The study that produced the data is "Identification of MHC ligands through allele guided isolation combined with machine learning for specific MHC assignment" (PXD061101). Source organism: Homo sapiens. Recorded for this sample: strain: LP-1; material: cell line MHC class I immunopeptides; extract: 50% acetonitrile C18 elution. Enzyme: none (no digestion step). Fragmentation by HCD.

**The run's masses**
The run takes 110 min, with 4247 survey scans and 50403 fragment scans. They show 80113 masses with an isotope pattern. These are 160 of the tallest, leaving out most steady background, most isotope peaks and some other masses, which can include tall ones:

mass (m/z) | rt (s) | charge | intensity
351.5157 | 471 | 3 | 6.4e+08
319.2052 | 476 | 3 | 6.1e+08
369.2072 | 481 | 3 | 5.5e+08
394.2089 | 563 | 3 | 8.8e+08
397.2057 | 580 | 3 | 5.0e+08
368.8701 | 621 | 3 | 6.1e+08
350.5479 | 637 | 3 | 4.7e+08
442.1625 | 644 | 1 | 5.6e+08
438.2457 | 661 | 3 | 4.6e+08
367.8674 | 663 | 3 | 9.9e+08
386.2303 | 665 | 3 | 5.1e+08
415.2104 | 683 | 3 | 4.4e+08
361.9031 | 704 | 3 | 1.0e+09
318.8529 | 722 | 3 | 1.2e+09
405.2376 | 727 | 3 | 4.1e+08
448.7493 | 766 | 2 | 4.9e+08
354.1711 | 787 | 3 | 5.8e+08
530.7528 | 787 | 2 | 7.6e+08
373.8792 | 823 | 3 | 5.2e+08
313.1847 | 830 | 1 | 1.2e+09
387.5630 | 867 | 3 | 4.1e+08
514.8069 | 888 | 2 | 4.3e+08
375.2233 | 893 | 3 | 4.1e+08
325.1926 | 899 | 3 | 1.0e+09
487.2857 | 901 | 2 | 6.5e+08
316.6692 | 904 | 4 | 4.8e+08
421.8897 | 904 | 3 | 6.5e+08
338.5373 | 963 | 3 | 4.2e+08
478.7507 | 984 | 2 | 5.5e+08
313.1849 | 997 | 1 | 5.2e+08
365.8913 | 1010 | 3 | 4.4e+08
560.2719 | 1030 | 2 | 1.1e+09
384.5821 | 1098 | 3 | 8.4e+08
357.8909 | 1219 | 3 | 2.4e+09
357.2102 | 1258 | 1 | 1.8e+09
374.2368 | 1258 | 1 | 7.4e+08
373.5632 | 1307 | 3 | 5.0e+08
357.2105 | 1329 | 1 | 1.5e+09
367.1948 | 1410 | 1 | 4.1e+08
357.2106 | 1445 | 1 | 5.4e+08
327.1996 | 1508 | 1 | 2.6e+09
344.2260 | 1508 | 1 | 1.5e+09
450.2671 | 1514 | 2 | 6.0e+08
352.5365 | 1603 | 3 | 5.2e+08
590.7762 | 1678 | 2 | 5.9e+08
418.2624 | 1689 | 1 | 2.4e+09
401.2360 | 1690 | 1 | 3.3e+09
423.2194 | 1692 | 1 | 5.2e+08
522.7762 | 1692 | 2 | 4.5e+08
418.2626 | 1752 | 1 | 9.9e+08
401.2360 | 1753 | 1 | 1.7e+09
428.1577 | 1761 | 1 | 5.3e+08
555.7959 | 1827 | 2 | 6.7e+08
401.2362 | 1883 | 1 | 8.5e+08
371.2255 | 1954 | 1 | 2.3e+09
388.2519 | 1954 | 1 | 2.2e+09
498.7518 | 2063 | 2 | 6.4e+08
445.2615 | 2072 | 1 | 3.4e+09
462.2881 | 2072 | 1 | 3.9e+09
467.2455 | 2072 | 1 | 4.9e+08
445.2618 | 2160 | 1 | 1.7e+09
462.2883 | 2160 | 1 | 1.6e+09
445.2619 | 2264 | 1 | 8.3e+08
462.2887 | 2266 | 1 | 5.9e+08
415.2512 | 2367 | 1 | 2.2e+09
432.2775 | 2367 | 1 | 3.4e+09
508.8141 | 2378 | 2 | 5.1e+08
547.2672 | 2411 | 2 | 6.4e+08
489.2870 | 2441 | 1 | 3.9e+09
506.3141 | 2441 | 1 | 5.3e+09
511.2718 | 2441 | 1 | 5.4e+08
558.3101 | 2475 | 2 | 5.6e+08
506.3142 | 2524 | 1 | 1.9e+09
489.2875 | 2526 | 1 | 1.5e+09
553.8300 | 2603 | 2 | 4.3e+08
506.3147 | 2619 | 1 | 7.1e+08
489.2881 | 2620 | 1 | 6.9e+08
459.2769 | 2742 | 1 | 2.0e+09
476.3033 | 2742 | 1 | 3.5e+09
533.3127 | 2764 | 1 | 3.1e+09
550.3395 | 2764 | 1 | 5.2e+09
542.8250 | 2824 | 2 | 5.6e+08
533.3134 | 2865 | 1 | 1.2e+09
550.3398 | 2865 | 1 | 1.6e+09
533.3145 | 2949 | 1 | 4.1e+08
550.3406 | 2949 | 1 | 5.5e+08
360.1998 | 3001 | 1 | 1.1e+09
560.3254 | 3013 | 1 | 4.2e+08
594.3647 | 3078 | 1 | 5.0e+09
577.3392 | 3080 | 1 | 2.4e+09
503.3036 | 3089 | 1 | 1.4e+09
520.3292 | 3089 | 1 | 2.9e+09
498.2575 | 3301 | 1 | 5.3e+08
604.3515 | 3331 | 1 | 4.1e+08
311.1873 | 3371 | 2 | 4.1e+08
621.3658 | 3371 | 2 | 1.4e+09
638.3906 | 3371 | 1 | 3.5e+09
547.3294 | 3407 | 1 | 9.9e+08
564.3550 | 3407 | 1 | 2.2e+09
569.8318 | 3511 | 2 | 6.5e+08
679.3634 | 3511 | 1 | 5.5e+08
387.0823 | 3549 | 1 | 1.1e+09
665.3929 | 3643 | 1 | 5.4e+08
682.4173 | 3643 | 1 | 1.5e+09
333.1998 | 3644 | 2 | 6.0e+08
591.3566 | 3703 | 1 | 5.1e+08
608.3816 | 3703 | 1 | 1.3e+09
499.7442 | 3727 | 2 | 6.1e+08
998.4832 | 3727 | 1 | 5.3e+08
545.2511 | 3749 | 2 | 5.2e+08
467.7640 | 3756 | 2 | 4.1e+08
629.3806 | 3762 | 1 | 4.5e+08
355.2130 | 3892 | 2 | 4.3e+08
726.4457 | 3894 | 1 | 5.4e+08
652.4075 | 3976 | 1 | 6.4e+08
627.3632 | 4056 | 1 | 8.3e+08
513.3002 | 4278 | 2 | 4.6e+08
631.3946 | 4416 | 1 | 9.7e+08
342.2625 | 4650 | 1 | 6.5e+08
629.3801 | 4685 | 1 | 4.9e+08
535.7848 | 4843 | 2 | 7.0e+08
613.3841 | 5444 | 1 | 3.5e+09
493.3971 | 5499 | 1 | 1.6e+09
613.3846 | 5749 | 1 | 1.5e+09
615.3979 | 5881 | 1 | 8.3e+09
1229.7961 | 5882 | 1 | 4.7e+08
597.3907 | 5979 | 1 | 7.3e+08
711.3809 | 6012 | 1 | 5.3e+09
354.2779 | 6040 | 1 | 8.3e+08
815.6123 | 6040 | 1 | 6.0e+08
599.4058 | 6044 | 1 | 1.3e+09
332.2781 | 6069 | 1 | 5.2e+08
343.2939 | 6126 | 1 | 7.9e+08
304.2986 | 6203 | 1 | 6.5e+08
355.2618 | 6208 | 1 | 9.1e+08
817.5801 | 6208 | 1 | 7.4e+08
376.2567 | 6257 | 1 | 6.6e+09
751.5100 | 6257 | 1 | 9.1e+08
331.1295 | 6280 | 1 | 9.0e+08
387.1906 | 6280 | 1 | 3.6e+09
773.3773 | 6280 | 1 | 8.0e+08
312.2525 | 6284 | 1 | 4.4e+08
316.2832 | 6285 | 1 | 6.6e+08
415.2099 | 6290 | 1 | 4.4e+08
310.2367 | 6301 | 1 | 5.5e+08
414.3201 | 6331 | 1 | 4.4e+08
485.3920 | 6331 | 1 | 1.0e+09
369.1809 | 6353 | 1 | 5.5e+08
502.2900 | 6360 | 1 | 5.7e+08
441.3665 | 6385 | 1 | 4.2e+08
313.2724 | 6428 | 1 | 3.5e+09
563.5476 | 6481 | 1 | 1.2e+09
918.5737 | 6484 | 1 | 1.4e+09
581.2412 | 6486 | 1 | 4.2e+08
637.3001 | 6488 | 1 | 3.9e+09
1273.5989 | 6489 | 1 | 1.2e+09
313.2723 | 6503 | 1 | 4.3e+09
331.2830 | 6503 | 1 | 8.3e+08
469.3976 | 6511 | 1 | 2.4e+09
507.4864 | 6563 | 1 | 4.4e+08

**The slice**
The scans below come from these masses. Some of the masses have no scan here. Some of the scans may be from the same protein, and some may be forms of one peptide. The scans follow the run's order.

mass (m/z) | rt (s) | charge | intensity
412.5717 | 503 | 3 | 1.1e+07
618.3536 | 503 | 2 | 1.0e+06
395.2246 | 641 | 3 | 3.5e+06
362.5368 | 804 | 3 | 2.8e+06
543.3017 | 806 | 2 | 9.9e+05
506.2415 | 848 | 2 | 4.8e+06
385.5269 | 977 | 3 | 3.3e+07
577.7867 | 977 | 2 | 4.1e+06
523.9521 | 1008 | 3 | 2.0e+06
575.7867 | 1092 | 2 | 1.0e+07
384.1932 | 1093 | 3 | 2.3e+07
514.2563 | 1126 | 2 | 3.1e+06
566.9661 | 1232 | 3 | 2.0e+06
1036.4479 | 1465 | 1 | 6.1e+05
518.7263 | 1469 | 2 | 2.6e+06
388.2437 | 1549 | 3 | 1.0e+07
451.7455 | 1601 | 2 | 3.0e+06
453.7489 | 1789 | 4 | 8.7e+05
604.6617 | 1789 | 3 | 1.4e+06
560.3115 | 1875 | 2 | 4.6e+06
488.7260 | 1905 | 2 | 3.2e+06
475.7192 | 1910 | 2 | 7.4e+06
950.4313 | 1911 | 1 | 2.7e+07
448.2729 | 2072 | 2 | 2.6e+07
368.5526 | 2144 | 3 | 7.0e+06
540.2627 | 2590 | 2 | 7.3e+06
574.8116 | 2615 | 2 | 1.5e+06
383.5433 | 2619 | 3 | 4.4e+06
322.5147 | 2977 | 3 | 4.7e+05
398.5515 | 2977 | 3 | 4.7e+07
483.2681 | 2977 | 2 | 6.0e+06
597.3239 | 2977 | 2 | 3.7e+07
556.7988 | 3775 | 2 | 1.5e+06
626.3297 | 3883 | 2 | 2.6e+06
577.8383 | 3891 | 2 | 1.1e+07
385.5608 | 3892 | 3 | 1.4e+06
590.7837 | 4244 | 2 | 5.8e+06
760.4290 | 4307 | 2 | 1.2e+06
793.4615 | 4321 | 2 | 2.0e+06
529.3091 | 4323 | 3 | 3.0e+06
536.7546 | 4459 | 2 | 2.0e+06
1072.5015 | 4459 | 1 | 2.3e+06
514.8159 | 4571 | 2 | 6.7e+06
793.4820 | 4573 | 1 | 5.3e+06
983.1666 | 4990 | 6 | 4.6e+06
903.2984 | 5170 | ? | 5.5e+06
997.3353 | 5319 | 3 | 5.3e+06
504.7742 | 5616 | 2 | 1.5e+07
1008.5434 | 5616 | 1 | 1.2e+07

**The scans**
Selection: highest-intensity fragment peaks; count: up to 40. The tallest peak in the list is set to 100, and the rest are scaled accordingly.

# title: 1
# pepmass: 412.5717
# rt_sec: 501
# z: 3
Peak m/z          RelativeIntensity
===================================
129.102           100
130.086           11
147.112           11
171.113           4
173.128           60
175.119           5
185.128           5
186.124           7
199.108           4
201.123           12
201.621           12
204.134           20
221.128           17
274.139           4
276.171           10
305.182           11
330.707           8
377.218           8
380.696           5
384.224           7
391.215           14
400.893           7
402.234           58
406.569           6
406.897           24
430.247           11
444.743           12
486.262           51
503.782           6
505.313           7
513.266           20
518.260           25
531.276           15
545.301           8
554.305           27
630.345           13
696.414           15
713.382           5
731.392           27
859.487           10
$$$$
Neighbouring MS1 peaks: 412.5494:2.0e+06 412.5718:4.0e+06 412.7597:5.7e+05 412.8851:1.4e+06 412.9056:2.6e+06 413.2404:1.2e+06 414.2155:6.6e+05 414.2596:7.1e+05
Candidates, best first:
1. KTFKTVEPTGK [0.99]
What each peak is: 129.102 -> y1-H2O, 130.086 -> y1-NH3, 147.112 -> y1, 171.113 -> PT-CO internal, 173.128 -> TV-CO internal, 186.124 -> y2-H2O, 199.108 -> PT internal, 201.123 -> TV internal, 201.621 -> y4++, 204.134 -> y2, 276.171 -> FK internal, 305.182 -> y3, 377.218 -> b3, 384.224 -> y4-H2O, 402.234 -> y4, 406.569 -> p-H2O+++, 406.897 -> p-NH3+++, 430.247 -> y8++, 503.782 -> y9++, 505.313 -> b4, 513.266 -> y5-H2O, 531.276 -> y5, 545.301 -> b10++, 554.305 -> y10++, 630.345 -> y6, 713.382 -> y7-H2O, 731.392 -> y7, 859.487 -> y8

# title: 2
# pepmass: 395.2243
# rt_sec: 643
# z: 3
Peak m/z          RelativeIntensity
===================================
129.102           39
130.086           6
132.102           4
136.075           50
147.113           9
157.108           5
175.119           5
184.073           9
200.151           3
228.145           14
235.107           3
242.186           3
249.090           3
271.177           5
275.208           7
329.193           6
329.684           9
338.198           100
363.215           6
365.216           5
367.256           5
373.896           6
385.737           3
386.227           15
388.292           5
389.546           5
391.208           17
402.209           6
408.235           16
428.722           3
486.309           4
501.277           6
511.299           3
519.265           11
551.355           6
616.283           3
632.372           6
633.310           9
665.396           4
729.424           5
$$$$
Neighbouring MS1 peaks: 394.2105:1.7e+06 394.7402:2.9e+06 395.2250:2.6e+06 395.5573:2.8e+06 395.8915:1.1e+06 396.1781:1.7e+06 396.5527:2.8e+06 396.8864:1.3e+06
Candidates, best first:
1. RAYQNYIKK [0.99]
What each peak is: 129.102 -> y1-H2O, 130.086 -> y1-NH3, 136.075 -> immonium Y, 147.113 -> y1, 200.151 -> a2, 228.145 -> b2, 275.208 -> y2, 363.215 -> a3, 388.292 -> y3, 389.546 -> p-NH3+++, 391.208 -> b3, 519.265 -> b4, 551.355 -> y4, 616.283 -> b5-NH3, 633.310 -> b5, 665.396 -> y5

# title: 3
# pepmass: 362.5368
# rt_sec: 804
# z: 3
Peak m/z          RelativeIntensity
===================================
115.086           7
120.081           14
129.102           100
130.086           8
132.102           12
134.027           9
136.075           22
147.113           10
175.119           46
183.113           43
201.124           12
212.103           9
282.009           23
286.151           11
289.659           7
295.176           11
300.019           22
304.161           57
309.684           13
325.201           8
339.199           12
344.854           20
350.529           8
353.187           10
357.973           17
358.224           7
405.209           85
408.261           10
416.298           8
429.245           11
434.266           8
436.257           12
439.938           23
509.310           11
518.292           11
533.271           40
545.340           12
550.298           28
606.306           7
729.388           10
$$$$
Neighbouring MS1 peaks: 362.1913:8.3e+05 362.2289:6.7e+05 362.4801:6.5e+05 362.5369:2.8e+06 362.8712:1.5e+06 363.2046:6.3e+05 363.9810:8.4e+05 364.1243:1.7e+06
Candidates, best first:
1. EVKPNLTER [0.99]
What each peak is: 175.119 -> y1, 201.124 -> a2, 286.151 -> y2-H2O, 304.161 -> y2, 339.199 -> b3-H2O, 405.209 -> y3, 429.245 -> y7++, 436.257 -> b4-H2O, 518.292 -> y4, 550.298 -> b5-H2O, 729.388 -> y6

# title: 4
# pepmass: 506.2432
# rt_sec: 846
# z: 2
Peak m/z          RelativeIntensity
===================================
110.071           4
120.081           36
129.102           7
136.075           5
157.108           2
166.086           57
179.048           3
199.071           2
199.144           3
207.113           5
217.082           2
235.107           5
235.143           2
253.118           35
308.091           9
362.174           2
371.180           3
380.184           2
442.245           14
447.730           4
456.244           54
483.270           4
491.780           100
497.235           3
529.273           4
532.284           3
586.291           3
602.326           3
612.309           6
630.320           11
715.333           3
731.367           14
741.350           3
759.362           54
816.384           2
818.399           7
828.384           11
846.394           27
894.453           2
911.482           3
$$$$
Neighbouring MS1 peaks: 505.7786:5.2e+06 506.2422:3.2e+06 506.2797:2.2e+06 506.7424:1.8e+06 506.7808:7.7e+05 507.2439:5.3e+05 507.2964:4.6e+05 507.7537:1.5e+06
Candidates, best first:
1. SPRTSTESF [0.90]
What each peak is: 120.081 -> immonium F, 166.086 -> y1, 199.071 -> ES-H2O internal, 217.082 -> ES internal, 235.107 -> y2-H2O, 253.118 -> y2, 371.180 -> b7-H2O++, 380.184 -> b7++, 442.245 -> b4, 497.235 -> p-H2O++, 529.273 -> b5, 602.326 -> a6, 612.309 -> b6-H2O, 630.320 -> b6, 731.367 -> a7, 741.350 -> b7-H2O, 759.362 -> b7, 818.399 -> a8, 828.384 -> b8-H2O, 846.394 -> b8

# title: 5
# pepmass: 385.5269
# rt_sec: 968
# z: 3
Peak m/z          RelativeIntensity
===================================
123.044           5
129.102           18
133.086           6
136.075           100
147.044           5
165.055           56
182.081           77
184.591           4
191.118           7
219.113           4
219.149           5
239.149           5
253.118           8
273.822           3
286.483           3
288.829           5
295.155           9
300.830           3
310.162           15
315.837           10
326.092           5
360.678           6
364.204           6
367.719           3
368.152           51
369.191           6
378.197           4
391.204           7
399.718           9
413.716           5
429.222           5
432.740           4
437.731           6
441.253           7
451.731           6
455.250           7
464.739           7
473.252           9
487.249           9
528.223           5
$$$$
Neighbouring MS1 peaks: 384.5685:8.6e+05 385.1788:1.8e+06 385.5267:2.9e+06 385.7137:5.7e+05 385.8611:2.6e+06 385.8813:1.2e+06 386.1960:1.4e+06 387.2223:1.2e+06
Candidates, best first:
1. KM(ox)HDKVFAY [0.99]
What each peak is: 136.075 -> immonium Y, 182.081 -> y1, 191.118 -> FA-CO internal, 219.113 -> FA internal, 253.118 -> y2, 369.191 -> b6-H2O++, 378.197 -> b6++, 451.731 -> b7++, 487.249 -> b8++, 528.223 -> b4

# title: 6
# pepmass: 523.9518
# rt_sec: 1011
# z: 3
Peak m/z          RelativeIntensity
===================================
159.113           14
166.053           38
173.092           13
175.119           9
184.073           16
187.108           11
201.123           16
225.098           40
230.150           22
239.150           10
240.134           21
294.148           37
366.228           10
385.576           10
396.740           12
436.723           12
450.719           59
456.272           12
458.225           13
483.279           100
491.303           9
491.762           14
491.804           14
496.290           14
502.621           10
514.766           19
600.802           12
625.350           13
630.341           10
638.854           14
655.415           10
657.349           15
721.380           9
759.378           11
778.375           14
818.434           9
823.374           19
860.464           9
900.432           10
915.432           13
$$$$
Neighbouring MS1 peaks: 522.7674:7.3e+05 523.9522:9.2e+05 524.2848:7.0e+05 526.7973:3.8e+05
Candidates, best first:
1. KQIATLHAQVADM(ox)K [0.99]
What each peak is: 230.150 -> y2-CH4SO, 239.150 -> b2-H2O, 240.134 -> b2-NH3, 294.148 -> y2, 396.740 -> b7++, 458.225 -> y8++, 496.290 -> b9++, 502.621 -> p-CH4SO+++, 514.766 -> y9++, 600.802 -> y11++, 625.350 -> y12-CH4SO++, 630.341 -> b12-NH3++, 638.854 -> b12++, 655.415 -> b6, 657.349 -> y12++, 721.380 -> y13++, 778.375 -> y7, 915.432 -> y8

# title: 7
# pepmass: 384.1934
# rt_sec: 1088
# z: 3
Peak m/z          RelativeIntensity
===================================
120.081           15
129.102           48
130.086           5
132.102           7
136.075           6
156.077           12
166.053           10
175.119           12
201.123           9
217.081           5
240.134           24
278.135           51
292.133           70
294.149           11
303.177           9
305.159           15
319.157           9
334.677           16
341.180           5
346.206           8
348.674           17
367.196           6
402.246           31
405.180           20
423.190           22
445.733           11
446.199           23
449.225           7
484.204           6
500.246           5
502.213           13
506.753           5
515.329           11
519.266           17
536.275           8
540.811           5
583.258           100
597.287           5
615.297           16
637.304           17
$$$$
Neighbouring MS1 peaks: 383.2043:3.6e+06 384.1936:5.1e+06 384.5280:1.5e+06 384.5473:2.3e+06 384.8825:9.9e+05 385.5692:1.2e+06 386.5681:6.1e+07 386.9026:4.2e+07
Candidates, best first:
1. DEKELIEKM(ox) [0.99]
What each peak is: 166.053 -> y1, 217.081 -> a2, 294.149 -> y2, 405.180 -> y3-H2O, 423.190 -> y3, 484.204 -> b4-H2O, 502.213 -> b4, 536.275 -> y4, 597.287 -> b5-H2O, 615.297 -> b5

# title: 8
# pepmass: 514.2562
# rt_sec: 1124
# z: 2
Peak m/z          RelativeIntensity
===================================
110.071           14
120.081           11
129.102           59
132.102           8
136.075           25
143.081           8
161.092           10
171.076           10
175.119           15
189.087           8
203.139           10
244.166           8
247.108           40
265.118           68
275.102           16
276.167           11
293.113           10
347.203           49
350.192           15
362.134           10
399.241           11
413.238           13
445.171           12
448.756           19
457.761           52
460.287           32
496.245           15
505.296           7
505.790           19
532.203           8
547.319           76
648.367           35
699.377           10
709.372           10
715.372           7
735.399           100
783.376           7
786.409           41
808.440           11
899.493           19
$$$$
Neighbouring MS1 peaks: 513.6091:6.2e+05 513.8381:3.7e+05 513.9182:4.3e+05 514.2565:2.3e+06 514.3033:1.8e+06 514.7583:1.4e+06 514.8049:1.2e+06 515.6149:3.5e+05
Candidates, best first:
1. EYSTSIATR [0.99]
What each peak is: 136.075 -> immonium Y, 161.092 -> ST-CO internal, 171.076 -> ST-H2O internal, 175.119 -> y1, 189.087 -> ST internal, 265.118 -> a2, 275.102 -> b2-H2O, 276.167 -> y2, 293.113 -> b2, 347.203 -> y3, 362.134 -> b3-H2O, 460.287 -> y4, 547.319 -> y5, 648.367 -> y6, 735.399 -> y7

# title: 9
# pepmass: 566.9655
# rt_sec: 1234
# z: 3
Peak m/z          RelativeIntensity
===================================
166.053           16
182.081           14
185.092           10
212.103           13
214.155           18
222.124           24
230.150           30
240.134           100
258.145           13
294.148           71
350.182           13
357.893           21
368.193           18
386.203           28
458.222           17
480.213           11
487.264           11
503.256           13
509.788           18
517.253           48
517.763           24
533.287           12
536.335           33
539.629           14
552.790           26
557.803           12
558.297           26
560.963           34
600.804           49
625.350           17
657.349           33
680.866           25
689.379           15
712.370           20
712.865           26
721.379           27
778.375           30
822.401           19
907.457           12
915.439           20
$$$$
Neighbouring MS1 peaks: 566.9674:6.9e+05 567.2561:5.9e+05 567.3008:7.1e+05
Relative to scan 6, this peptide measures about 129.04 Da heavier. The peaks in common include that scan's y2, y7, y8, y8++, y11++, y12++ and y13++.
Candidates, best first:
1. EKQIATLHAQVADM(ox)K [0.99]
What each peak is: 185.092 -> b3-NH3++, 230.150 -> a2, 240.134 -> b2-H2O, 258.145 -> b2, 294.148 -> y2, 368.193 -> b3-H2O, 386.203 -> b3, 458.222 -> y8++, 480.213 -> y4, 560.963 -> p-H2O+++, 600.804 -> y11++, 625.350 -> y12-CH4SO++, 657.349 -> y12++, 689.379 -> y13-CH4SO++, 712.370 -> y13-H2O++, 712.865 -> y13-NH3++, 721.379 -> y13++, 778.375 -> y7, 915.439 -> y8

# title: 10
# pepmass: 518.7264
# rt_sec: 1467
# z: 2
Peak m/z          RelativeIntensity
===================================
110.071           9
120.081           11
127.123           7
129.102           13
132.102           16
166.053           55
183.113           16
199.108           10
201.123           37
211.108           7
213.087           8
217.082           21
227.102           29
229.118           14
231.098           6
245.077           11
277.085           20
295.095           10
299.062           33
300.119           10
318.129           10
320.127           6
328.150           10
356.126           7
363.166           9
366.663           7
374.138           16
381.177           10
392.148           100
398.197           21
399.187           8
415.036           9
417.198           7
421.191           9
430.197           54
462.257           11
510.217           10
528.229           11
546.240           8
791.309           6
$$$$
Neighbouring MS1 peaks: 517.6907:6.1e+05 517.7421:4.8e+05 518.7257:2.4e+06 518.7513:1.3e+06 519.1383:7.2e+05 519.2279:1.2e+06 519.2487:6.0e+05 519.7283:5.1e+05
Candidates, best first:
1. EVSTEVPEM(ox) [0.99]
What each peak is: 166.053 -> y1, 199.108 -> PE-CO internal, 201.123 -> a2, 211.108 -> b2-H2O, 227.102 -> PE internal, 229.118 -> b2, 231.098 -> y2-CH4SO, 277.085 -> y2-H2O, 295.095 -> y2, 300.119 -> STE-H2O internal, 318.129 -> STE internal, 328.150 -> y3-CH4SO, 374.138 -> y3-H2O, 392.148 -> y3, 399.187 -> b4-H2O, 417.198 -> b4, 510.217 -> p-NH3++, 528.229 -> b5-H2O, 546.240 -> b5

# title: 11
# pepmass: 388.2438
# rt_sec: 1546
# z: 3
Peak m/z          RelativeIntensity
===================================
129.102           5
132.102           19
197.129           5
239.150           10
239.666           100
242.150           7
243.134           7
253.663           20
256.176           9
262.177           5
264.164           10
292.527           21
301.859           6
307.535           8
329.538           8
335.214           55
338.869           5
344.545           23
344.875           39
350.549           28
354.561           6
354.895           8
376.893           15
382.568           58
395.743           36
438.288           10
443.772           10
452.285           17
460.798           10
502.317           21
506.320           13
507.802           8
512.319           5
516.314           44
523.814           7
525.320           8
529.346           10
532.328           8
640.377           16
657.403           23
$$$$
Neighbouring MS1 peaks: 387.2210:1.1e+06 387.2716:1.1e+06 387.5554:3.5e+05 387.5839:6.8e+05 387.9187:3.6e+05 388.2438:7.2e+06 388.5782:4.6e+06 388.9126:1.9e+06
Candidates, best first:
1. VRLHQRLQL [0.99]
What each peak is: 132.102 -> y1, 239.150 -> b2-NH3, 242.150 -> y2-H2O, 243.134 -> y2-NH3, 253.663 -> b4++, 256.176 -> b2, 382.568 -> p-NH3+++, 395.743 -> b6++, 443.772 -> b7-NH3++, 452.285 -> b7++, 506.320 -> b4, 507.802 -> b8-NH3++, 512.319 -> y4-NH3, 516.314 -> b8++, 523.814 -> y8-NH3++, 529.346 -> y4, 532.328 -> y8++, 640.377 -> y5-NH3, 657.403 -> y5

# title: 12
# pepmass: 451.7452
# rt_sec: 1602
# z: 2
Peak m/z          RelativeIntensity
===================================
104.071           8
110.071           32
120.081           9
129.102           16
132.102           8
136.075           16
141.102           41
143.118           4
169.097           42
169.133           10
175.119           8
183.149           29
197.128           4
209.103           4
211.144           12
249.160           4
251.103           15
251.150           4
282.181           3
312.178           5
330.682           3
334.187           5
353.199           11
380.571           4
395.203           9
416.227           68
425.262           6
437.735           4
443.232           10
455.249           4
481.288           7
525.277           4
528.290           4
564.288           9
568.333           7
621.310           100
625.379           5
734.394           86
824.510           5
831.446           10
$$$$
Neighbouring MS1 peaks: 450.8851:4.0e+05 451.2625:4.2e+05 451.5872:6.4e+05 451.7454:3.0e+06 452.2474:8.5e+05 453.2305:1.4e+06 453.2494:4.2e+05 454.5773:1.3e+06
Candidates, best first:
1. APLGGRQGF [0.99]
What each peak is: 120.081 -> immonium F, 141.102 -> a2, 169.097 -> b2, 183.149 -> PL-CO internal, 211.144 -> PL internal, 282.181 -> b3, 416.227 -> y8++, 443.232 -> p-NH3++, 481.288 -> PLGGR internal, 564.288 -> y5, 621.310 -> y6, 734.394 -> y7, 831.446 -> y8

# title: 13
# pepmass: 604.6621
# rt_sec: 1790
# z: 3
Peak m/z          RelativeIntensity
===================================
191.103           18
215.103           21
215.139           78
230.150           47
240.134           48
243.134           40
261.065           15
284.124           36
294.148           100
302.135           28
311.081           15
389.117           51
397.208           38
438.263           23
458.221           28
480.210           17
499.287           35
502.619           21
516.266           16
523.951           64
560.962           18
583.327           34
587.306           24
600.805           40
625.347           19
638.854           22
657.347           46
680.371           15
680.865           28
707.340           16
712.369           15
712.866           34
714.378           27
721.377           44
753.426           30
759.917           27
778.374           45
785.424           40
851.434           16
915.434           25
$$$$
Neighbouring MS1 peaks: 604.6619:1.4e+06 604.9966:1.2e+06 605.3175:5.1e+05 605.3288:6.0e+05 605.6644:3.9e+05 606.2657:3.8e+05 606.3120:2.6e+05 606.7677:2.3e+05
Relative to scan 9, the neutral mass is about 113.09 Da heavier. The peaks in common include that scan's y2, y4, y7, y8, y8++, y11++, y12++ and y13++. Shifted by that mass: that scan's b3 to 499.287 (b4 here).
Candidates, best first:
1. LEKQIATLHAQVADM(ox)K [0.99]
What each peak is: 215.139 -> a2, 230.150 -> y2-CH4SO, 243.134 -> b2, 294.148 -> y2, 458.221 -> y8++, 480.210 -> y4, 499.287 -> b4, 523.951 -> y14+++, 583.327 -> p-CH4SO+++, 600.805 -> y11++, 625.347 -> y12-CH4SO++, 657.347 -> y12++, 707.340 -> y6, 712.369 -> y13-H2O++, 712.866 -> y13-NH3++, 714.378 -> y7-CH4SO, 721.377 -> y13++, 753.426 -> y14-CH4SO++, 759.917 -> b14++, 778.374 -> y7, 785.424 -> y14++, 851.434 -> y8-CH4SO, 915.434 -> y8

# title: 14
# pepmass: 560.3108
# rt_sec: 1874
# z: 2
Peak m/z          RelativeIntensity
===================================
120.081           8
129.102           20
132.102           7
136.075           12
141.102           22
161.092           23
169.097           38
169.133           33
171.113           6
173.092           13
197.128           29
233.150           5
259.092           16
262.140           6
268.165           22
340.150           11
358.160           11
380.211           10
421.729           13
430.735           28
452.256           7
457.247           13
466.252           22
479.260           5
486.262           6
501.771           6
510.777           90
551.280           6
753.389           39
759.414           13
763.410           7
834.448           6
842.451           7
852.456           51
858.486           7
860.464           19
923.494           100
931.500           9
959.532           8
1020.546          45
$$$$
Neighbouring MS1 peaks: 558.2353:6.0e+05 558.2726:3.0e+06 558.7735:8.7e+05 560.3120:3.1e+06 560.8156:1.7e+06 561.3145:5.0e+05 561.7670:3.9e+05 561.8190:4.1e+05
Candidates, best first:
1. VPAVTRAYTAA [0.99]
What each peak is: 136.075 -> immonium Y, 141.102 -> PA-CO internal, 161.092 -> y2, 169.097 -> PA internal, 169.133 -> a2, 171.113 -> AV internal, 173.092 -> TA internal, 197.128 -> b2, 262.140 -> y3, 268.165 -> b3, 501.771 -> y10-H2O++, 510.777 -> y10++, 753.389 -> y7, 834.448 -> y8-H2O, 852.456 -> y8, 858.486 -> b8, 923.494 -> y9, 959.532 -> b9, 1020.546 -> y10

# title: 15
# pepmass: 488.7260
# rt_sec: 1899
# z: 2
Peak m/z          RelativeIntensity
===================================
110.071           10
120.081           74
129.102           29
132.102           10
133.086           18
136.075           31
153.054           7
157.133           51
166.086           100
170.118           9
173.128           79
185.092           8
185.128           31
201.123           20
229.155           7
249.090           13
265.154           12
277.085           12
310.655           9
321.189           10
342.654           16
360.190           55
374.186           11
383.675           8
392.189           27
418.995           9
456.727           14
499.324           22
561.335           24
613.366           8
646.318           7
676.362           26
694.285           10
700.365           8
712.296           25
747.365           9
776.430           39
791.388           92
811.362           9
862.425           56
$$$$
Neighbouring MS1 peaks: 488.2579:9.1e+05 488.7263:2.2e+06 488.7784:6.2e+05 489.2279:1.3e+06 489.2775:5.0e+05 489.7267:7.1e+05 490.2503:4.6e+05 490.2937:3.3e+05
Candidates, best first:
1. M(ox)EGKSYVF [0.90]
What each peak is: 120.081 -> immonium F, 136.075 -> immonium Y, 166.086 -> y1, 249.090 -> a2, 265.154 -> y2, 277.085 -> b2, 456.727 -> p-CH4SO++, 694.285 -> b6-H2O, 700.365 -> y6, 712.296 -> b6, 747.365 -> b7-CH4SO, 811.362 -> b7

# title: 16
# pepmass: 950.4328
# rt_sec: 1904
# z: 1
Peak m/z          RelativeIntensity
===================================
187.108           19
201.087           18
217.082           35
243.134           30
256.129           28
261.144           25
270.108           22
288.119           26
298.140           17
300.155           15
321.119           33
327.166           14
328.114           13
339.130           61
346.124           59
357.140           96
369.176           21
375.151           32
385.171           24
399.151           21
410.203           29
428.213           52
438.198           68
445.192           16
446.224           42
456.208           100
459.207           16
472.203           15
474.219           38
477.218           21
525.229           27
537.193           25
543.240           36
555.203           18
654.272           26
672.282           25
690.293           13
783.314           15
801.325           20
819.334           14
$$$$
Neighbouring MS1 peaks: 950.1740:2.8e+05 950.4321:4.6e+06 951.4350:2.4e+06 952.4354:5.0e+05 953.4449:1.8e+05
Candidates, best first:
1. EASSVSEEL [0.99]
What each peak is: 201.087 -> b2, 243.134 -> y2-H2O, 261.144 -> y2, 288.119 -> b3, 328.114 -> SEE-H2O internal, 346.124 -> SEE internal, 357.140 -> b4-H2O, 375.151 -> b4, 445.192 -> VSEE internal, 446.224 -> a5, 456.208 -> b5-H2O, 459.207 -> y4-H2O, 474.219 -> b5, 477.218 -> y4, 543.240 -> b6-H2O, 672.282 -> b7-H2O, 690.293 -> b7, 801.325 -> b8-H2O, 819.334 -> b8

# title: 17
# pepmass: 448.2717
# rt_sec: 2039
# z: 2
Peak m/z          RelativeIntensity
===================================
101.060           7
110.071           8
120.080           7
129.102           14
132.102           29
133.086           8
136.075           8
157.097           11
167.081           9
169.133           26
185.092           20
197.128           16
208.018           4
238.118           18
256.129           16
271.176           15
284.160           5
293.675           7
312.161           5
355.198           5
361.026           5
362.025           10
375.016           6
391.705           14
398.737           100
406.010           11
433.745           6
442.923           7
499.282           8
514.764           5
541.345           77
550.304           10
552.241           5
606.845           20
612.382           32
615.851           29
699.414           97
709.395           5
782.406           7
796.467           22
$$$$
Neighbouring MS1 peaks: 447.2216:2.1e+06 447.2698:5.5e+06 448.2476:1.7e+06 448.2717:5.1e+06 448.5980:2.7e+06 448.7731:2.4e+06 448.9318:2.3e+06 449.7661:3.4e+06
Candidates, best first:
1. VPSAPGRVL [0.99]
What each peak is: 132.102 -> y1, 157.097 -> PS-CO internal, 167.081 -> PS-H2O internal, 169.133 -> a2, 185.092 -> PS internal, 197.128 -> b2, 238.118 -> PSA-H2O internal, 256.129 -> PSA internal, 271.176 -> y5++, 284.160 -> b3, 355.198 -> b4, 398.737 -> y8++, 541.345 -> y5, 612.382 -> y6, 699.414 -> y7, 796.467 -> y8

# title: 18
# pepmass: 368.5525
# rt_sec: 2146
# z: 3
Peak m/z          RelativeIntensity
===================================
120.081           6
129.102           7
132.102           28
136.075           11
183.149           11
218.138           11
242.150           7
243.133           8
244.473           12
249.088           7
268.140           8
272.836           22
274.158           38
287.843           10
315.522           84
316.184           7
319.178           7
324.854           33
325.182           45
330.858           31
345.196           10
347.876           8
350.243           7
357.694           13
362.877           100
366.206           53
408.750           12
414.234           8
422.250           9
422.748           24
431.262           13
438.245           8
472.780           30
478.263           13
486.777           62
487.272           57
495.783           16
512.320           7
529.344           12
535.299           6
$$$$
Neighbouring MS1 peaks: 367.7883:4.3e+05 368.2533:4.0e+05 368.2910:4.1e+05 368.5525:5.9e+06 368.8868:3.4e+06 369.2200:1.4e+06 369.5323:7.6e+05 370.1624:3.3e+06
Candidates, best first:
1. (pyro)-QRLGHRLQL [0.99]
What each peak is: 132.102 -> y1, 242.150 -> y2-H2O, 243.133 -> y2-NH3, 268.140 -> b2, 357.694 -> b6-NH3++, 362.877 -> p-NH3+++, 366.206 -> b6++, 414.234 -> b7-NH3++, 422.748 -> b7++, 438.245 -> b4, 478.263 -> b8-NH3++, 486.777 -> b8++, 512.320 -> y4-NH3, 529.344 -> y4

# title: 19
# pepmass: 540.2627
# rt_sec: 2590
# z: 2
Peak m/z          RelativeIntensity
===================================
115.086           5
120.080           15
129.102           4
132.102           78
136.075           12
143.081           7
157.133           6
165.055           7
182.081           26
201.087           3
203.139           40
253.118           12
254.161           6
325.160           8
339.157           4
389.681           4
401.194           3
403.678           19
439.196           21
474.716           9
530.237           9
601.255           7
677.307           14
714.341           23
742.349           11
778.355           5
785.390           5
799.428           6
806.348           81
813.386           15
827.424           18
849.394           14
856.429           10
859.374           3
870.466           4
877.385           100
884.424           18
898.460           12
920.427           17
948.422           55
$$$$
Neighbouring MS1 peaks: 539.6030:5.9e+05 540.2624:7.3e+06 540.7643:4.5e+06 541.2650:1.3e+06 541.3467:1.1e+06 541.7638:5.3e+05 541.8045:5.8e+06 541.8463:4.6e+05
Candidates, best first:
1. RPM(ox)EFEAAL [0.99]
What each peak is: 115.086 -> AA-CO internal, 120.080 -> immonium F, 132.102 -> y1, 143.081 -> AA internal, 201.087 -> EA internal, 203.139 -> y2, 254.161 -> b2, 339.157 -> b5++, 401.194 -> b3, 403.678 -> b6++, 439.196 -> b7++, 474.716 -> b8++, 530.237 -> b4, 677.307 -> b5, 742.349 -> b6-CH4SO, 778.355 -> a6, 806.348 -> b6, 813.386 -> b7-CH4SO, 849.394 -> a7, 859.374 -> b7-H2O, 877.385 -> b7, 884.424 -> b8-CH4SO, 920.427 -> a8, 948.422 -> b8

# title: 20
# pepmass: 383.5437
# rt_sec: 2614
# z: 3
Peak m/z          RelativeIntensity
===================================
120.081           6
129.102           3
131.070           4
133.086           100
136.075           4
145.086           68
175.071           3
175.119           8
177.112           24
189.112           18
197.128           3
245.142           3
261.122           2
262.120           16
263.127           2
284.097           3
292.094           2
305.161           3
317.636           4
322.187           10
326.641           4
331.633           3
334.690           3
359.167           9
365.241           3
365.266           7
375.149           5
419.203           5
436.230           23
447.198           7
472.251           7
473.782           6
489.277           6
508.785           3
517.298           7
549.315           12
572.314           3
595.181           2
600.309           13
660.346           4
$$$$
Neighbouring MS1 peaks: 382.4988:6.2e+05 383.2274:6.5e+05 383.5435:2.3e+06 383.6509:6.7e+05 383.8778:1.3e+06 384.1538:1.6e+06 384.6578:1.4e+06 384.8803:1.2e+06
Candidates, best first:
1. DSRLQLNFR [0.99]
What each peak is: 120.081 -> immonium F, 175.071 -> a2, 175.119 -> y1, 305.161 -> y2-NH3, 322.187 -> y2, 359.167 -> b3, 419.203 -> y3-NH3, 436.230 -> y3, 472.251 -> b4, 473.782 -> y7++, 508.785 -> y8-NH3++, 517.298 -> y8++, 549.315 -> y4, 572.314 -> a5, 600.309 -> b5, 660.346 -> y5-NH3

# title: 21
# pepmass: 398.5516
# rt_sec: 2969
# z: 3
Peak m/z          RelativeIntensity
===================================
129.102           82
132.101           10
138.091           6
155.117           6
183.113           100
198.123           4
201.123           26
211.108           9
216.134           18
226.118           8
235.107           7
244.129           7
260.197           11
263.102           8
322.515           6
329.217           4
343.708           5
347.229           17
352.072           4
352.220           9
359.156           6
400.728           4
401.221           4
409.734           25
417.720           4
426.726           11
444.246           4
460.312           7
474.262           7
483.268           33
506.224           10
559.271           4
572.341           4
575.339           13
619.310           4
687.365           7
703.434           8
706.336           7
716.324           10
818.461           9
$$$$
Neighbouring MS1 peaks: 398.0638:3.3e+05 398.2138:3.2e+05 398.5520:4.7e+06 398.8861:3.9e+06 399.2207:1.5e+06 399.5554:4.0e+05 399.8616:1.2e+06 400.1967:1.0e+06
Candidates, best first:
1. EVFDKDLSKL [0.99]
What each peak is: 132.101 -> y1, 198.123 -> SK-H2O internal, 201.123 -> a2, 211.108 -> b2-H2O, 216.134 -> SK internal, 235.107 -> FD-CO internal, 244.129 -> DK internal, 260.197 -> y2, 263.102 -> FD internal, 322.515 -> y8+++, 329.217 -> y3-H2O, 343.708 -> y6-NH3++, 347.229 -> y3, 352.220 -> y6++, 359.156 -> b6-NH3++, 400.728 -> y7-H2O++, 401.221 -> y7-NH3++, 409.734 -> y7++, 444.246 -> KDLS internal, 460.312 -> y4, 474.262 -> y8-H2O++, 483.268 -> y8++, 506.224 -> FDKD internal, 575.339 -> y5, 619.310 -> b5, 703.434 -> y6, 716.324 -> b6-H2O, 818.461 -> y7

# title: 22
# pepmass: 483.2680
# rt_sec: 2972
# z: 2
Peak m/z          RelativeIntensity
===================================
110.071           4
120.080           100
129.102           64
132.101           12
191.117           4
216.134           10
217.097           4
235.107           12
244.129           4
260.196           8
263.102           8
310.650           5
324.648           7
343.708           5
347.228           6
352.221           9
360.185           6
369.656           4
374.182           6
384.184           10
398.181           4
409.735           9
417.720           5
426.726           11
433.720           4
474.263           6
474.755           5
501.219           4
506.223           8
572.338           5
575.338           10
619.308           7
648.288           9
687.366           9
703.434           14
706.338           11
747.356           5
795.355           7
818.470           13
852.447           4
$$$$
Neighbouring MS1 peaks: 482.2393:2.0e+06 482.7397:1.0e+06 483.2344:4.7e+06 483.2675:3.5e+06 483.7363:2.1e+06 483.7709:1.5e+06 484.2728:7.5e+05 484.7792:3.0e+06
Relative to scan 21, this peptide measures about 228.11 Da lighter. Shared peaks include scan 21's y1, y2, y3, y5, y6, y6++ and y7++.
Candidates, best first:
1. FDKDLSKL [0.99]
What each peak is: 120.080 -> immonium F, 132.101 -> y1, 216.134 -> SK internal, 235.107 -> a2, 244.129 -> DK internal, 260.196 -> y2, 263.102 -> b2, 343.708 -> y6-NH3++, 347.228 -> y3, 352.221 -> y6++, 409.735 -> y7++, 417.720 -> b7++, 474.263 -> p-H2O++, 474.755 -> p-NH3++, 506.223 -> b4, 575.338 -> y5, 619.308 -> b5, 703.434 -> y6, 706.338 -> b6

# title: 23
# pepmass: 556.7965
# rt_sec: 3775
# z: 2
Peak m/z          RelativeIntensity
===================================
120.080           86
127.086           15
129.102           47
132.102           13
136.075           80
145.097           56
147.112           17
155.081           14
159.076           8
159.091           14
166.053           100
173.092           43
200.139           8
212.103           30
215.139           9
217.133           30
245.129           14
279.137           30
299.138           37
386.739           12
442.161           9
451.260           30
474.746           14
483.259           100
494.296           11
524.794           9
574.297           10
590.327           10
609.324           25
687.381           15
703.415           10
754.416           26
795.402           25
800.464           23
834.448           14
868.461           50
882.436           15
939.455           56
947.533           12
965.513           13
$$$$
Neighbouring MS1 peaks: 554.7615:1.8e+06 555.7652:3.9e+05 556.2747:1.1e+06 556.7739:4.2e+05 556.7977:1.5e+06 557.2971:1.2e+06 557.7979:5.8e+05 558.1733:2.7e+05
Candidates, best first:
1. FPNSKFLLM(ox) [0.98]
What each peak is: 120.080 -> immonium F, 166.053 -> y1, 212.103 -> PN internal, 215.139 -> y2-CH4SO, 217.133 -> a2, 245.129 -> b2, 279.137 -> y2, 451.260 -> y8-CH4SO++, 474.746 -> y8-NH3++, 483.259 -> y8++, 524.794 -> p-CH4SO++, 574.297 -> b5, 687.381 -> PNSKFL internal, 754.416 -> y6, 834.448 -> b7, 868.461 -> y7, 947.533 -> b8, 965.513 -> y8
Another precursor seems to contribute: ATGSWDSFLK (2+), giving 147.112 -> y1, 173.092 -> b2, 494.296 -> y4, 609.324 -> y5, 795.402 -> y6, 882.436 -> y7, 939.455 -> y8

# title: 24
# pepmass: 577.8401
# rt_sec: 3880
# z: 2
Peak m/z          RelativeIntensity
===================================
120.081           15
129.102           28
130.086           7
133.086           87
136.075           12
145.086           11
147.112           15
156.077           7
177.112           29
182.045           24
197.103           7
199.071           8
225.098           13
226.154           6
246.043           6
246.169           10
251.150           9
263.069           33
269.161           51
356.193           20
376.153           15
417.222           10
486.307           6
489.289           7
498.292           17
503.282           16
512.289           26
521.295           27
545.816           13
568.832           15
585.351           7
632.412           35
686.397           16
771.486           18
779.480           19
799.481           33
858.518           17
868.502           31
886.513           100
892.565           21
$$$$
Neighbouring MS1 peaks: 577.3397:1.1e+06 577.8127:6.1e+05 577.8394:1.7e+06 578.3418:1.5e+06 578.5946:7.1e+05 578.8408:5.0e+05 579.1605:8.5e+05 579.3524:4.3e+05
Candidates, best first:
1. RLPAFTLSHL [0.99]
What each peak is: 120.081 -> immonium F, 251.150 -> y2-H2O, 269.161 -> y2, 356.193 -> y3, 503.282 -> b9-H2O++, 512.289 -> b9++, 568.832 -> p-H2O++, 585.351 -> b5, 686.397 -> b6, 771.486 -> a7, 799.481 -> b7, 858.518 -> a8, 868.502 -> b8-H2O, 886.513 -> b8

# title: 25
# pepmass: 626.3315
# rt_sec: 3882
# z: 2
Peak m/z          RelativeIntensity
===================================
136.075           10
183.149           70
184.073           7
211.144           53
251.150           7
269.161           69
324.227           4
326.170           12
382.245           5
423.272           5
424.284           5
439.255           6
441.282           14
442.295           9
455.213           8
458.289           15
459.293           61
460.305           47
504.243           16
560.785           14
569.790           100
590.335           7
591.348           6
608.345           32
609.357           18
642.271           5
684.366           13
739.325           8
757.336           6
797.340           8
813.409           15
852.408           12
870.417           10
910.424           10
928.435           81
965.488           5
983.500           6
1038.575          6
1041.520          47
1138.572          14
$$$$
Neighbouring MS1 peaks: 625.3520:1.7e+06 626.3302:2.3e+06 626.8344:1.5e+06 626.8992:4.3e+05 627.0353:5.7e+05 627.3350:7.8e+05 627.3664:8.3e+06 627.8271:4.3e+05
Candidates, best first:
1. LPIDESNTIHL [0.99]
What each peak is: 183.149 -> a2, 211.144 -> b2, 251.150 -> y2-H2O, 269.161 -> y2, 324.227 -> b3, 326.170 -> PID internal, 382.245 -> y3, 439.255 -> b4, 455.213 -> PIDE internal, 560.785 -> b10++, 569.790 -> y10++, 684.366 -> y6, 813.409 -> y7, 852.408 -> b8-H2O, 870.417 -> b8, 910.424 -> y8-H2O, 928.435 -> y8, 965.488 -> b9-H2O, 983.500 -> b9, 1041.520 -> y9, 1138.572 -> y10

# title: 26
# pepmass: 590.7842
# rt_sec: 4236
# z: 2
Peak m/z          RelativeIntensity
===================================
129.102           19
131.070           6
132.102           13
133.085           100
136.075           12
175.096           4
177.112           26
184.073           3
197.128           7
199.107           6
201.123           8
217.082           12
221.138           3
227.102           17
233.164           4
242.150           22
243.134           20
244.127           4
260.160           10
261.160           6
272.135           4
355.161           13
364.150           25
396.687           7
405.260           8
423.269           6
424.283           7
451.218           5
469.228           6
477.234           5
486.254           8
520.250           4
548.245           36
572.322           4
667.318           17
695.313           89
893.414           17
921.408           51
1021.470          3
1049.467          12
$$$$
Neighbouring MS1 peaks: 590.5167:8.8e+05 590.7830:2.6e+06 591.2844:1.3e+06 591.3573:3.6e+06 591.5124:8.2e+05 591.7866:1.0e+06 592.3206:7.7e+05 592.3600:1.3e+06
Candidates, best first:
1. DRFEFPEQL [0.99]
What each peak is: 132.102 -> y1, 199.107 -> PE-CO internal, 227.102 -> PE internal, 242.150 -> y2-H2O, 243.134 -> y2-NH3, 260.160 -> y2, 272.135 -> b2, 355.161 -> PEQ internal, 396.687 -> b6++, 469.228 -> y4-NH3, 486.254 -> y4, 520.250 -> a4, 548.245 -> b4, 667.318 -> a5, 695.313 -> b5, 893.414 -> a7, 921.408 -> b7, 1021.470 -> a8, 1049.467 -> b8

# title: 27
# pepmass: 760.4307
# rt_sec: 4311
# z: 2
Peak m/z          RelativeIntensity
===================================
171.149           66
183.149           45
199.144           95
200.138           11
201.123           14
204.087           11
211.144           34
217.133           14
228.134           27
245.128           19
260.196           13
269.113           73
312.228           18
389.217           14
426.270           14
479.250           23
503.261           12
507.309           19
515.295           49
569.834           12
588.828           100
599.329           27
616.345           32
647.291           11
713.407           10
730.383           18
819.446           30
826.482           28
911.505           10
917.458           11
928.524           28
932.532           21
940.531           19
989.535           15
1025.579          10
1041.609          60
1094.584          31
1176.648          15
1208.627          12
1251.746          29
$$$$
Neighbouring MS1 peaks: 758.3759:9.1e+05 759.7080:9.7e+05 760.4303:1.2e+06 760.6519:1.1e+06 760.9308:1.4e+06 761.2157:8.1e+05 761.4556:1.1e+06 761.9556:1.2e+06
Candidates, best first:
1. VVINPYKNLPIYS [0.99]
What each peak is: 171.149 -> a2, 183.149 -> LP-CO internal, 199.144 -> b2, 200.138 -> IN-CO internal, 211.144 -> LP internal, 228.134 -> IN internal, 269.113 -> y2, 312.228 -> b3, 389.217 -> PYK internal, 426.270 -> b4, 479.250 -> y4, 503.261 -> NPYK internal, 569.834 -> b10++, 616.345 -> PYKNL internal, 911.505 -> b8-NH3, 928.524 -> b8, 1041.609 -> b9, 1094.584 -> y9, 1208.627 -> y10, 1251.746 -> b11

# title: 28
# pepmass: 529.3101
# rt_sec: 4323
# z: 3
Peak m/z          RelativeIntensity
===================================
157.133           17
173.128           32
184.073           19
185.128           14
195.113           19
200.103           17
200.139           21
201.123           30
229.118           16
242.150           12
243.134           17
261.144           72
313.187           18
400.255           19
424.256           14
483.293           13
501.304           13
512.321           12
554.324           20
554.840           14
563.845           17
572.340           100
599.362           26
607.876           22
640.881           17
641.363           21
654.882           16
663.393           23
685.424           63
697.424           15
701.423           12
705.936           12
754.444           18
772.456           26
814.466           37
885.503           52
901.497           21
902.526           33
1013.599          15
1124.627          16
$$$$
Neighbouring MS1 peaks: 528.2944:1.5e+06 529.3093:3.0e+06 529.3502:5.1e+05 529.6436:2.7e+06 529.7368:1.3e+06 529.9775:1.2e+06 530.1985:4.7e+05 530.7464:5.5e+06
Candidates, best first:
1. KASITALEAKIAQLE [0.99]
What each peak is: 157.133 -> AL-CO internal, 173.128 -> SI-CO internal, 185.128 -> AL internal, 200.103 -> AQ internal, 200.139 -> b2, 201.123 -> SI internal, 242.150 -> b5-H2O++, 243.134 -> y2-H2O, 261.144 -> y2, 313.187 -> IAQ internal, 400.255 -> b4, 483.293 -> b5-H2O, 501.304 -> b5, 554.324 -> b6-H2O, 554.840 -> b11-H2O++, 563.845 -> b11++, 572.340 -> b6, 599.362 -> b12++, 654.882 -> b13-NH3++, 663.393 -> b13++, 685.424 -> b7, 701.423 -> y6, 754.444 -> y7-H2O, 772.456 -> y7, 814.466 -> b8, 885.503 -> b9, 901.497 -> y8, 1013.599 -> b10

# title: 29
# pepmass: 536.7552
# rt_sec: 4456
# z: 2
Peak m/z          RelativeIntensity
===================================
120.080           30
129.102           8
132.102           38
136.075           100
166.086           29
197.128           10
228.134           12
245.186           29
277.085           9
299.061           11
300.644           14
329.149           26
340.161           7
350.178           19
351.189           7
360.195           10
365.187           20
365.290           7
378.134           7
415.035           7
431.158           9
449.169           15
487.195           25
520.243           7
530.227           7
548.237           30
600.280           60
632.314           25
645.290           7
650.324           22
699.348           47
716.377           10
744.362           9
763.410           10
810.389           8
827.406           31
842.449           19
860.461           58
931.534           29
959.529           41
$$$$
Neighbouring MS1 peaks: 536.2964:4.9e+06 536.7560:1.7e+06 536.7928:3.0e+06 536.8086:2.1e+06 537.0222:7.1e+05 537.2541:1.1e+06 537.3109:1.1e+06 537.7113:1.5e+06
Candidates, best first:
1. M(ox)ETAVPVYF [0.99]
What each peak is: 120.080 -> immonium F, 136.075 -> immonium Y, 166.086 -> y1, 277.085 -> b2, 329.149 -> y2, 378.134 -> b3, 431.158 -> b4-H2O, 449.169 -> b4, 520.243 -> a5, 530.227 -> b5-H2O, 548.237 -> b5, 645.290 -> b6, 744.362 -> b7

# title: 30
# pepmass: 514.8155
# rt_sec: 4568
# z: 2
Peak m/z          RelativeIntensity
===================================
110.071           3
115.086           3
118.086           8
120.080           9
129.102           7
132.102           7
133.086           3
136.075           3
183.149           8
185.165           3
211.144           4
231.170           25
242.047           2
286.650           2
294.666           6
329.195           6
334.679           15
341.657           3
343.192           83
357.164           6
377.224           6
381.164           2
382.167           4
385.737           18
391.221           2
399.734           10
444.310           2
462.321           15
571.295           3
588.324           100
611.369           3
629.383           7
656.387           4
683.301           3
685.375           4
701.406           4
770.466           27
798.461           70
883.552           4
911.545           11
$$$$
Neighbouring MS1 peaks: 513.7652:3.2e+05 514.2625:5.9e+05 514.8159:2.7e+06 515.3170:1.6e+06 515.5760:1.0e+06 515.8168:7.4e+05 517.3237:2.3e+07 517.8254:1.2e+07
Candidates, best first:
1. TLLLEDILV [0.99]
What each peak is: 118.086 -> y1, 231.170 -> y2, 588.324 -> y5, 685.375 -> b6, 701.406 -> y6, 770.466 -> a7, 798.461 -> b7, 883.552 -> a8, 911.545 -> b8

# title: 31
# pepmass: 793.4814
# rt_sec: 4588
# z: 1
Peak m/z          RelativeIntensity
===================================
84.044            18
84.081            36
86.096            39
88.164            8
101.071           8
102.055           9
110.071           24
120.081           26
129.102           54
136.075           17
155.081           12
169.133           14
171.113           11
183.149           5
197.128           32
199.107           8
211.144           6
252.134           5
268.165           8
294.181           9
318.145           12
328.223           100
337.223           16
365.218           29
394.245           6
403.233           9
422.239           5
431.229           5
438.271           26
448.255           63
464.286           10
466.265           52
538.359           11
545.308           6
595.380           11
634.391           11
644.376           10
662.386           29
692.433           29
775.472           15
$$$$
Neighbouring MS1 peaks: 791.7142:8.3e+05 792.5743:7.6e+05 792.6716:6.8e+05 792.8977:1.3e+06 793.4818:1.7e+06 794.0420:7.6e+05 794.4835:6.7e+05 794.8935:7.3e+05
Candidates, best first:
1. TPAPVPVI [0.65]
2. TPGPLPVL [0.20]
More than one peptide fits the precursor and some of the fragments.
What each peak is (first sequence): 86.096 -> immonium L/I, 169.133 -> PV-CO internal, 171.113 -> a2, 197.128 -> PV internal, 199.107 -> b2, 268.165 -> APV internal, 294.181 -> PVP internal, 328.223 -> y3, 365.218 -> PAPV internal, 438.271 -> a5, 448.255 -> b5-H2O, 466.265 -> b5, 545.308 -> b6-H2O, 595.380 -> y6, 634.391 -> a7, 644.376 -> b7-H2O, 662.386 -> b7, 692.433 -> y7, 775.472 -> p-H2O

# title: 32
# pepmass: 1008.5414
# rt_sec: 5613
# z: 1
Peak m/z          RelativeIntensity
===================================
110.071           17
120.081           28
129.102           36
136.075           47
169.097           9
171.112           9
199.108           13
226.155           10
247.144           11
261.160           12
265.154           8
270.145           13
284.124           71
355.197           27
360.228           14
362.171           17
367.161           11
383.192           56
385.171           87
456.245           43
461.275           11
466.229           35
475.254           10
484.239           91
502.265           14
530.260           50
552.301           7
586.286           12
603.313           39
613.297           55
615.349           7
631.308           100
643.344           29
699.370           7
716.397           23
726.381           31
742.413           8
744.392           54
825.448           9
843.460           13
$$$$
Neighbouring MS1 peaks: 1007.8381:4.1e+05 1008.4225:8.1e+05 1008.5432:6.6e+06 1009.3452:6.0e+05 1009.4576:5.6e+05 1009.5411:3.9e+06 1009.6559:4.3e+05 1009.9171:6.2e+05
Candidates, best first:
1. TPADVFIVF [0.99]
What each peak is: 120.081 -> immonium F, 169.097 -> PA internal, 171.112 -> a2, 199.108 -> b2, 247.144 -> y2-H2O, 261.160 -> FI internal, 265.154 -> y2, 270.145 -> b3, 284.124 -> PAD internal, 360.228 -> y3-H2O, 362.171 -> DVF internal, 367.161 -> b4-H2O, 383.192 -> PADV internal, 385.171 -> b4, 456.245 -> a5, 466.229 -> b5-H2O, 475.254 -> DVFI internal, 484.239 -> b5, 530.260 -> PADVF internal, 603.313 -> a6, 613.297 -> b6-H2O, 631.308 -> b6, 643.344 -> PADVFI internal, 716.397 -> a7, 726.381 -> b7-H2O, 744.392 -> b7, 825.448 -> b8-H2O, 843.460 -> b8

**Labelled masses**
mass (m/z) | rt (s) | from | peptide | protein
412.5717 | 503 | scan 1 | KTFKTVEPTGK | RO60
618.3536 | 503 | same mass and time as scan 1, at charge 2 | KTFKTVEPTGK | RO60
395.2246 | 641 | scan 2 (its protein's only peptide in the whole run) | RAYQNYIKK | MME (rests on one peptide)
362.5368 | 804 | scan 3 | EVKPNLTER | USP7
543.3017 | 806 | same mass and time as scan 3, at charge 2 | EVKPNLTER | USP7
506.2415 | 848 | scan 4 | SPRTSTESF | ARHGEF12
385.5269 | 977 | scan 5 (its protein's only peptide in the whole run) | KM(ox)HDKVFAY | LDLRAP1 (rests on one peptide)
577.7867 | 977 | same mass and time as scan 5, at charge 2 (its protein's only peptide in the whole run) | KM(ox)HDKVFAY | LDLRAP1 (rests on one peptide)
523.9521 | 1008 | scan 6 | KQIATLHAQVADM(ox)K | MYH9
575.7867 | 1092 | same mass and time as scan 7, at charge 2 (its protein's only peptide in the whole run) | DEKELIEKM(ox) | ARL8A (rests on one peptide)
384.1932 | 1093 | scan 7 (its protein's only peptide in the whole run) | DEKELIEKM(ox) | ARL8A (rests on one peptide)
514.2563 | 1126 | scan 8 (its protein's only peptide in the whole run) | EYSTSIATR | RAD17 (rests on one peptide)
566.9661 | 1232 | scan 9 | EKQIATLHAQVADM(ox)K | MYH9
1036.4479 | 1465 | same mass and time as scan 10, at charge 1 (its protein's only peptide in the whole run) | EVSTEVPEM(ox) | ZNF593 (rests on one peptide)
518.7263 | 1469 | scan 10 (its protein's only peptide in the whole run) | EVSTEVPEM(ox) | ZNF593 (rests on one peptide)
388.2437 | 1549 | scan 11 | VRLHQRLQL | TRIO (or a close relative)
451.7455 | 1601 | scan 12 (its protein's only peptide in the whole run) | APLGGRQGF | GATC (rests on one peptide)
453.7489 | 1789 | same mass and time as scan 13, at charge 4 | LEKQIATLHAQVADM(ox)K | MYH9
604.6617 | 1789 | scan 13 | LEKQIATLHAQVADM(ox)K | MYH9
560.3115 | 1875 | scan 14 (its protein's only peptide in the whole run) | VPAVTRAYTAA | DERL3 (rests on one peptide)
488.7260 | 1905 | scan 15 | M(ox)EGKSYVF | MYOM2
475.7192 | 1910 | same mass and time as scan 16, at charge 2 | EASSVSEEL | FTO
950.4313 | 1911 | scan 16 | EASSVSEEL | FTO
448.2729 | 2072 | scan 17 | VPSAPGRVL | MYOM2
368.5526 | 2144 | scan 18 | (pyro)-QRLGHRLQL | TRIO
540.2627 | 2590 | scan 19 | RPM(ox)EFEAAL | AKIRIN1
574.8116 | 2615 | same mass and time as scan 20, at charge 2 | DSRLQLNFR | CA9
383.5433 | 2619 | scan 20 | DSRLQLNFR | CA9
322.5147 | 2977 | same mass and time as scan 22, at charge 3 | FDKDLSKL | DAAM1
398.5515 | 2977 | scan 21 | EVFDKDLSKL | DAAM1
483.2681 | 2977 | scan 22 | FDKDLSKL | DAAM1
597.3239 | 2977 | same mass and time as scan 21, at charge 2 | EVFDKDLSKL | DAAM1
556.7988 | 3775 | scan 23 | FPNSKFLLM(ox) | TPST2
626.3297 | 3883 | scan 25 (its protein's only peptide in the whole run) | LPIDESNTIHL | NPRL2 (rests on one peptide)
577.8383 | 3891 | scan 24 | RLPAFTLSHL | NCLN
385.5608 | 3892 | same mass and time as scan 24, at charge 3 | RLPAFTLSHL | NCLN
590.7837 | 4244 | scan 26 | DRFEFPEQL | USP7
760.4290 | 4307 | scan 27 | VVINPYKNLPIYS | MYH9 (or a close relative)
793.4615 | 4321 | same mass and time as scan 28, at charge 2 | KASITALEAKIAQLE | MYH9
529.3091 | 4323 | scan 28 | KASITALEAKIAQLE | MYH9
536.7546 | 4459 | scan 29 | M(ox)ETAVPVYF | NCLN
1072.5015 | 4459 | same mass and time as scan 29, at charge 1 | M(ox)ETAVPVYF | NCLN
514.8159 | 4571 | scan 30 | TLLLEDILV | ARHGEF12
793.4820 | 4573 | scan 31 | TPAPVPVI (uncertain) | -
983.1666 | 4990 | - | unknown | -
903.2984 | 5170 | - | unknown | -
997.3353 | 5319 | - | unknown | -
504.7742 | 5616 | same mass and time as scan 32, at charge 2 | TPADVFIVF | RO60
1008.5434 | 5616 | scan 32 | TPADVFIVF | RO60

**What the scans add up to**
- Scans 1 and 32: 2 peptides of RNA-binding protein RO60 (RO60, P10155). These scans cover residues 359-369 and 459-467 of its 538 residues.
- Scans 3 and 26: 2 peptides of Ubiquitin carboxyl-terminal hydrolase 7 (USP7, Q93009). These scans cover residues 423-431 and 737-745 of its 1102 residues.
- Scans 4 and 30: 2 peptides of Rho guanine nucleotide exchange factor 12 (ARHGEF12, Q9NZN5). These scans cover residues 1040-1048 and 1327-1335 of its 1544 residues.
- Scans 6, 9, 13, 27 and 28: 5 peptides of Myosin-9 (MYH9, P35579). These scans cover residues 119-131, 1355-1370 and 1806-1820 of its 1960 residues. 1 of the peptides could also come from a close relative.
- Scans 11 and 18: 2 peptides of Triple functional domain protein (TRIO, O75962). These scans cover residues 560-568 and 2085-2093 of its 3097 residues. 1 of the peptides could also come from a close relative.
- Scans 15 and 17: 2 peptides of Myomesin-2 (MYOM2, P54296). These scans cover residues 576-583 and 611-619 of its 1465 residues.
- Scans 21 and 22: 2 peptides of Disheveled-associated activator of morphogenesis 1 (DAAM1, Q9Y4D1). These scans cover residues 1044-1053 of its 1078 residues.
- Scans 24 and 29: 2 peptides of BOS complex subunit NCLN (NCLN, Q969V3). These scans cover residues 137-145 and 379-388 of its 563 residues.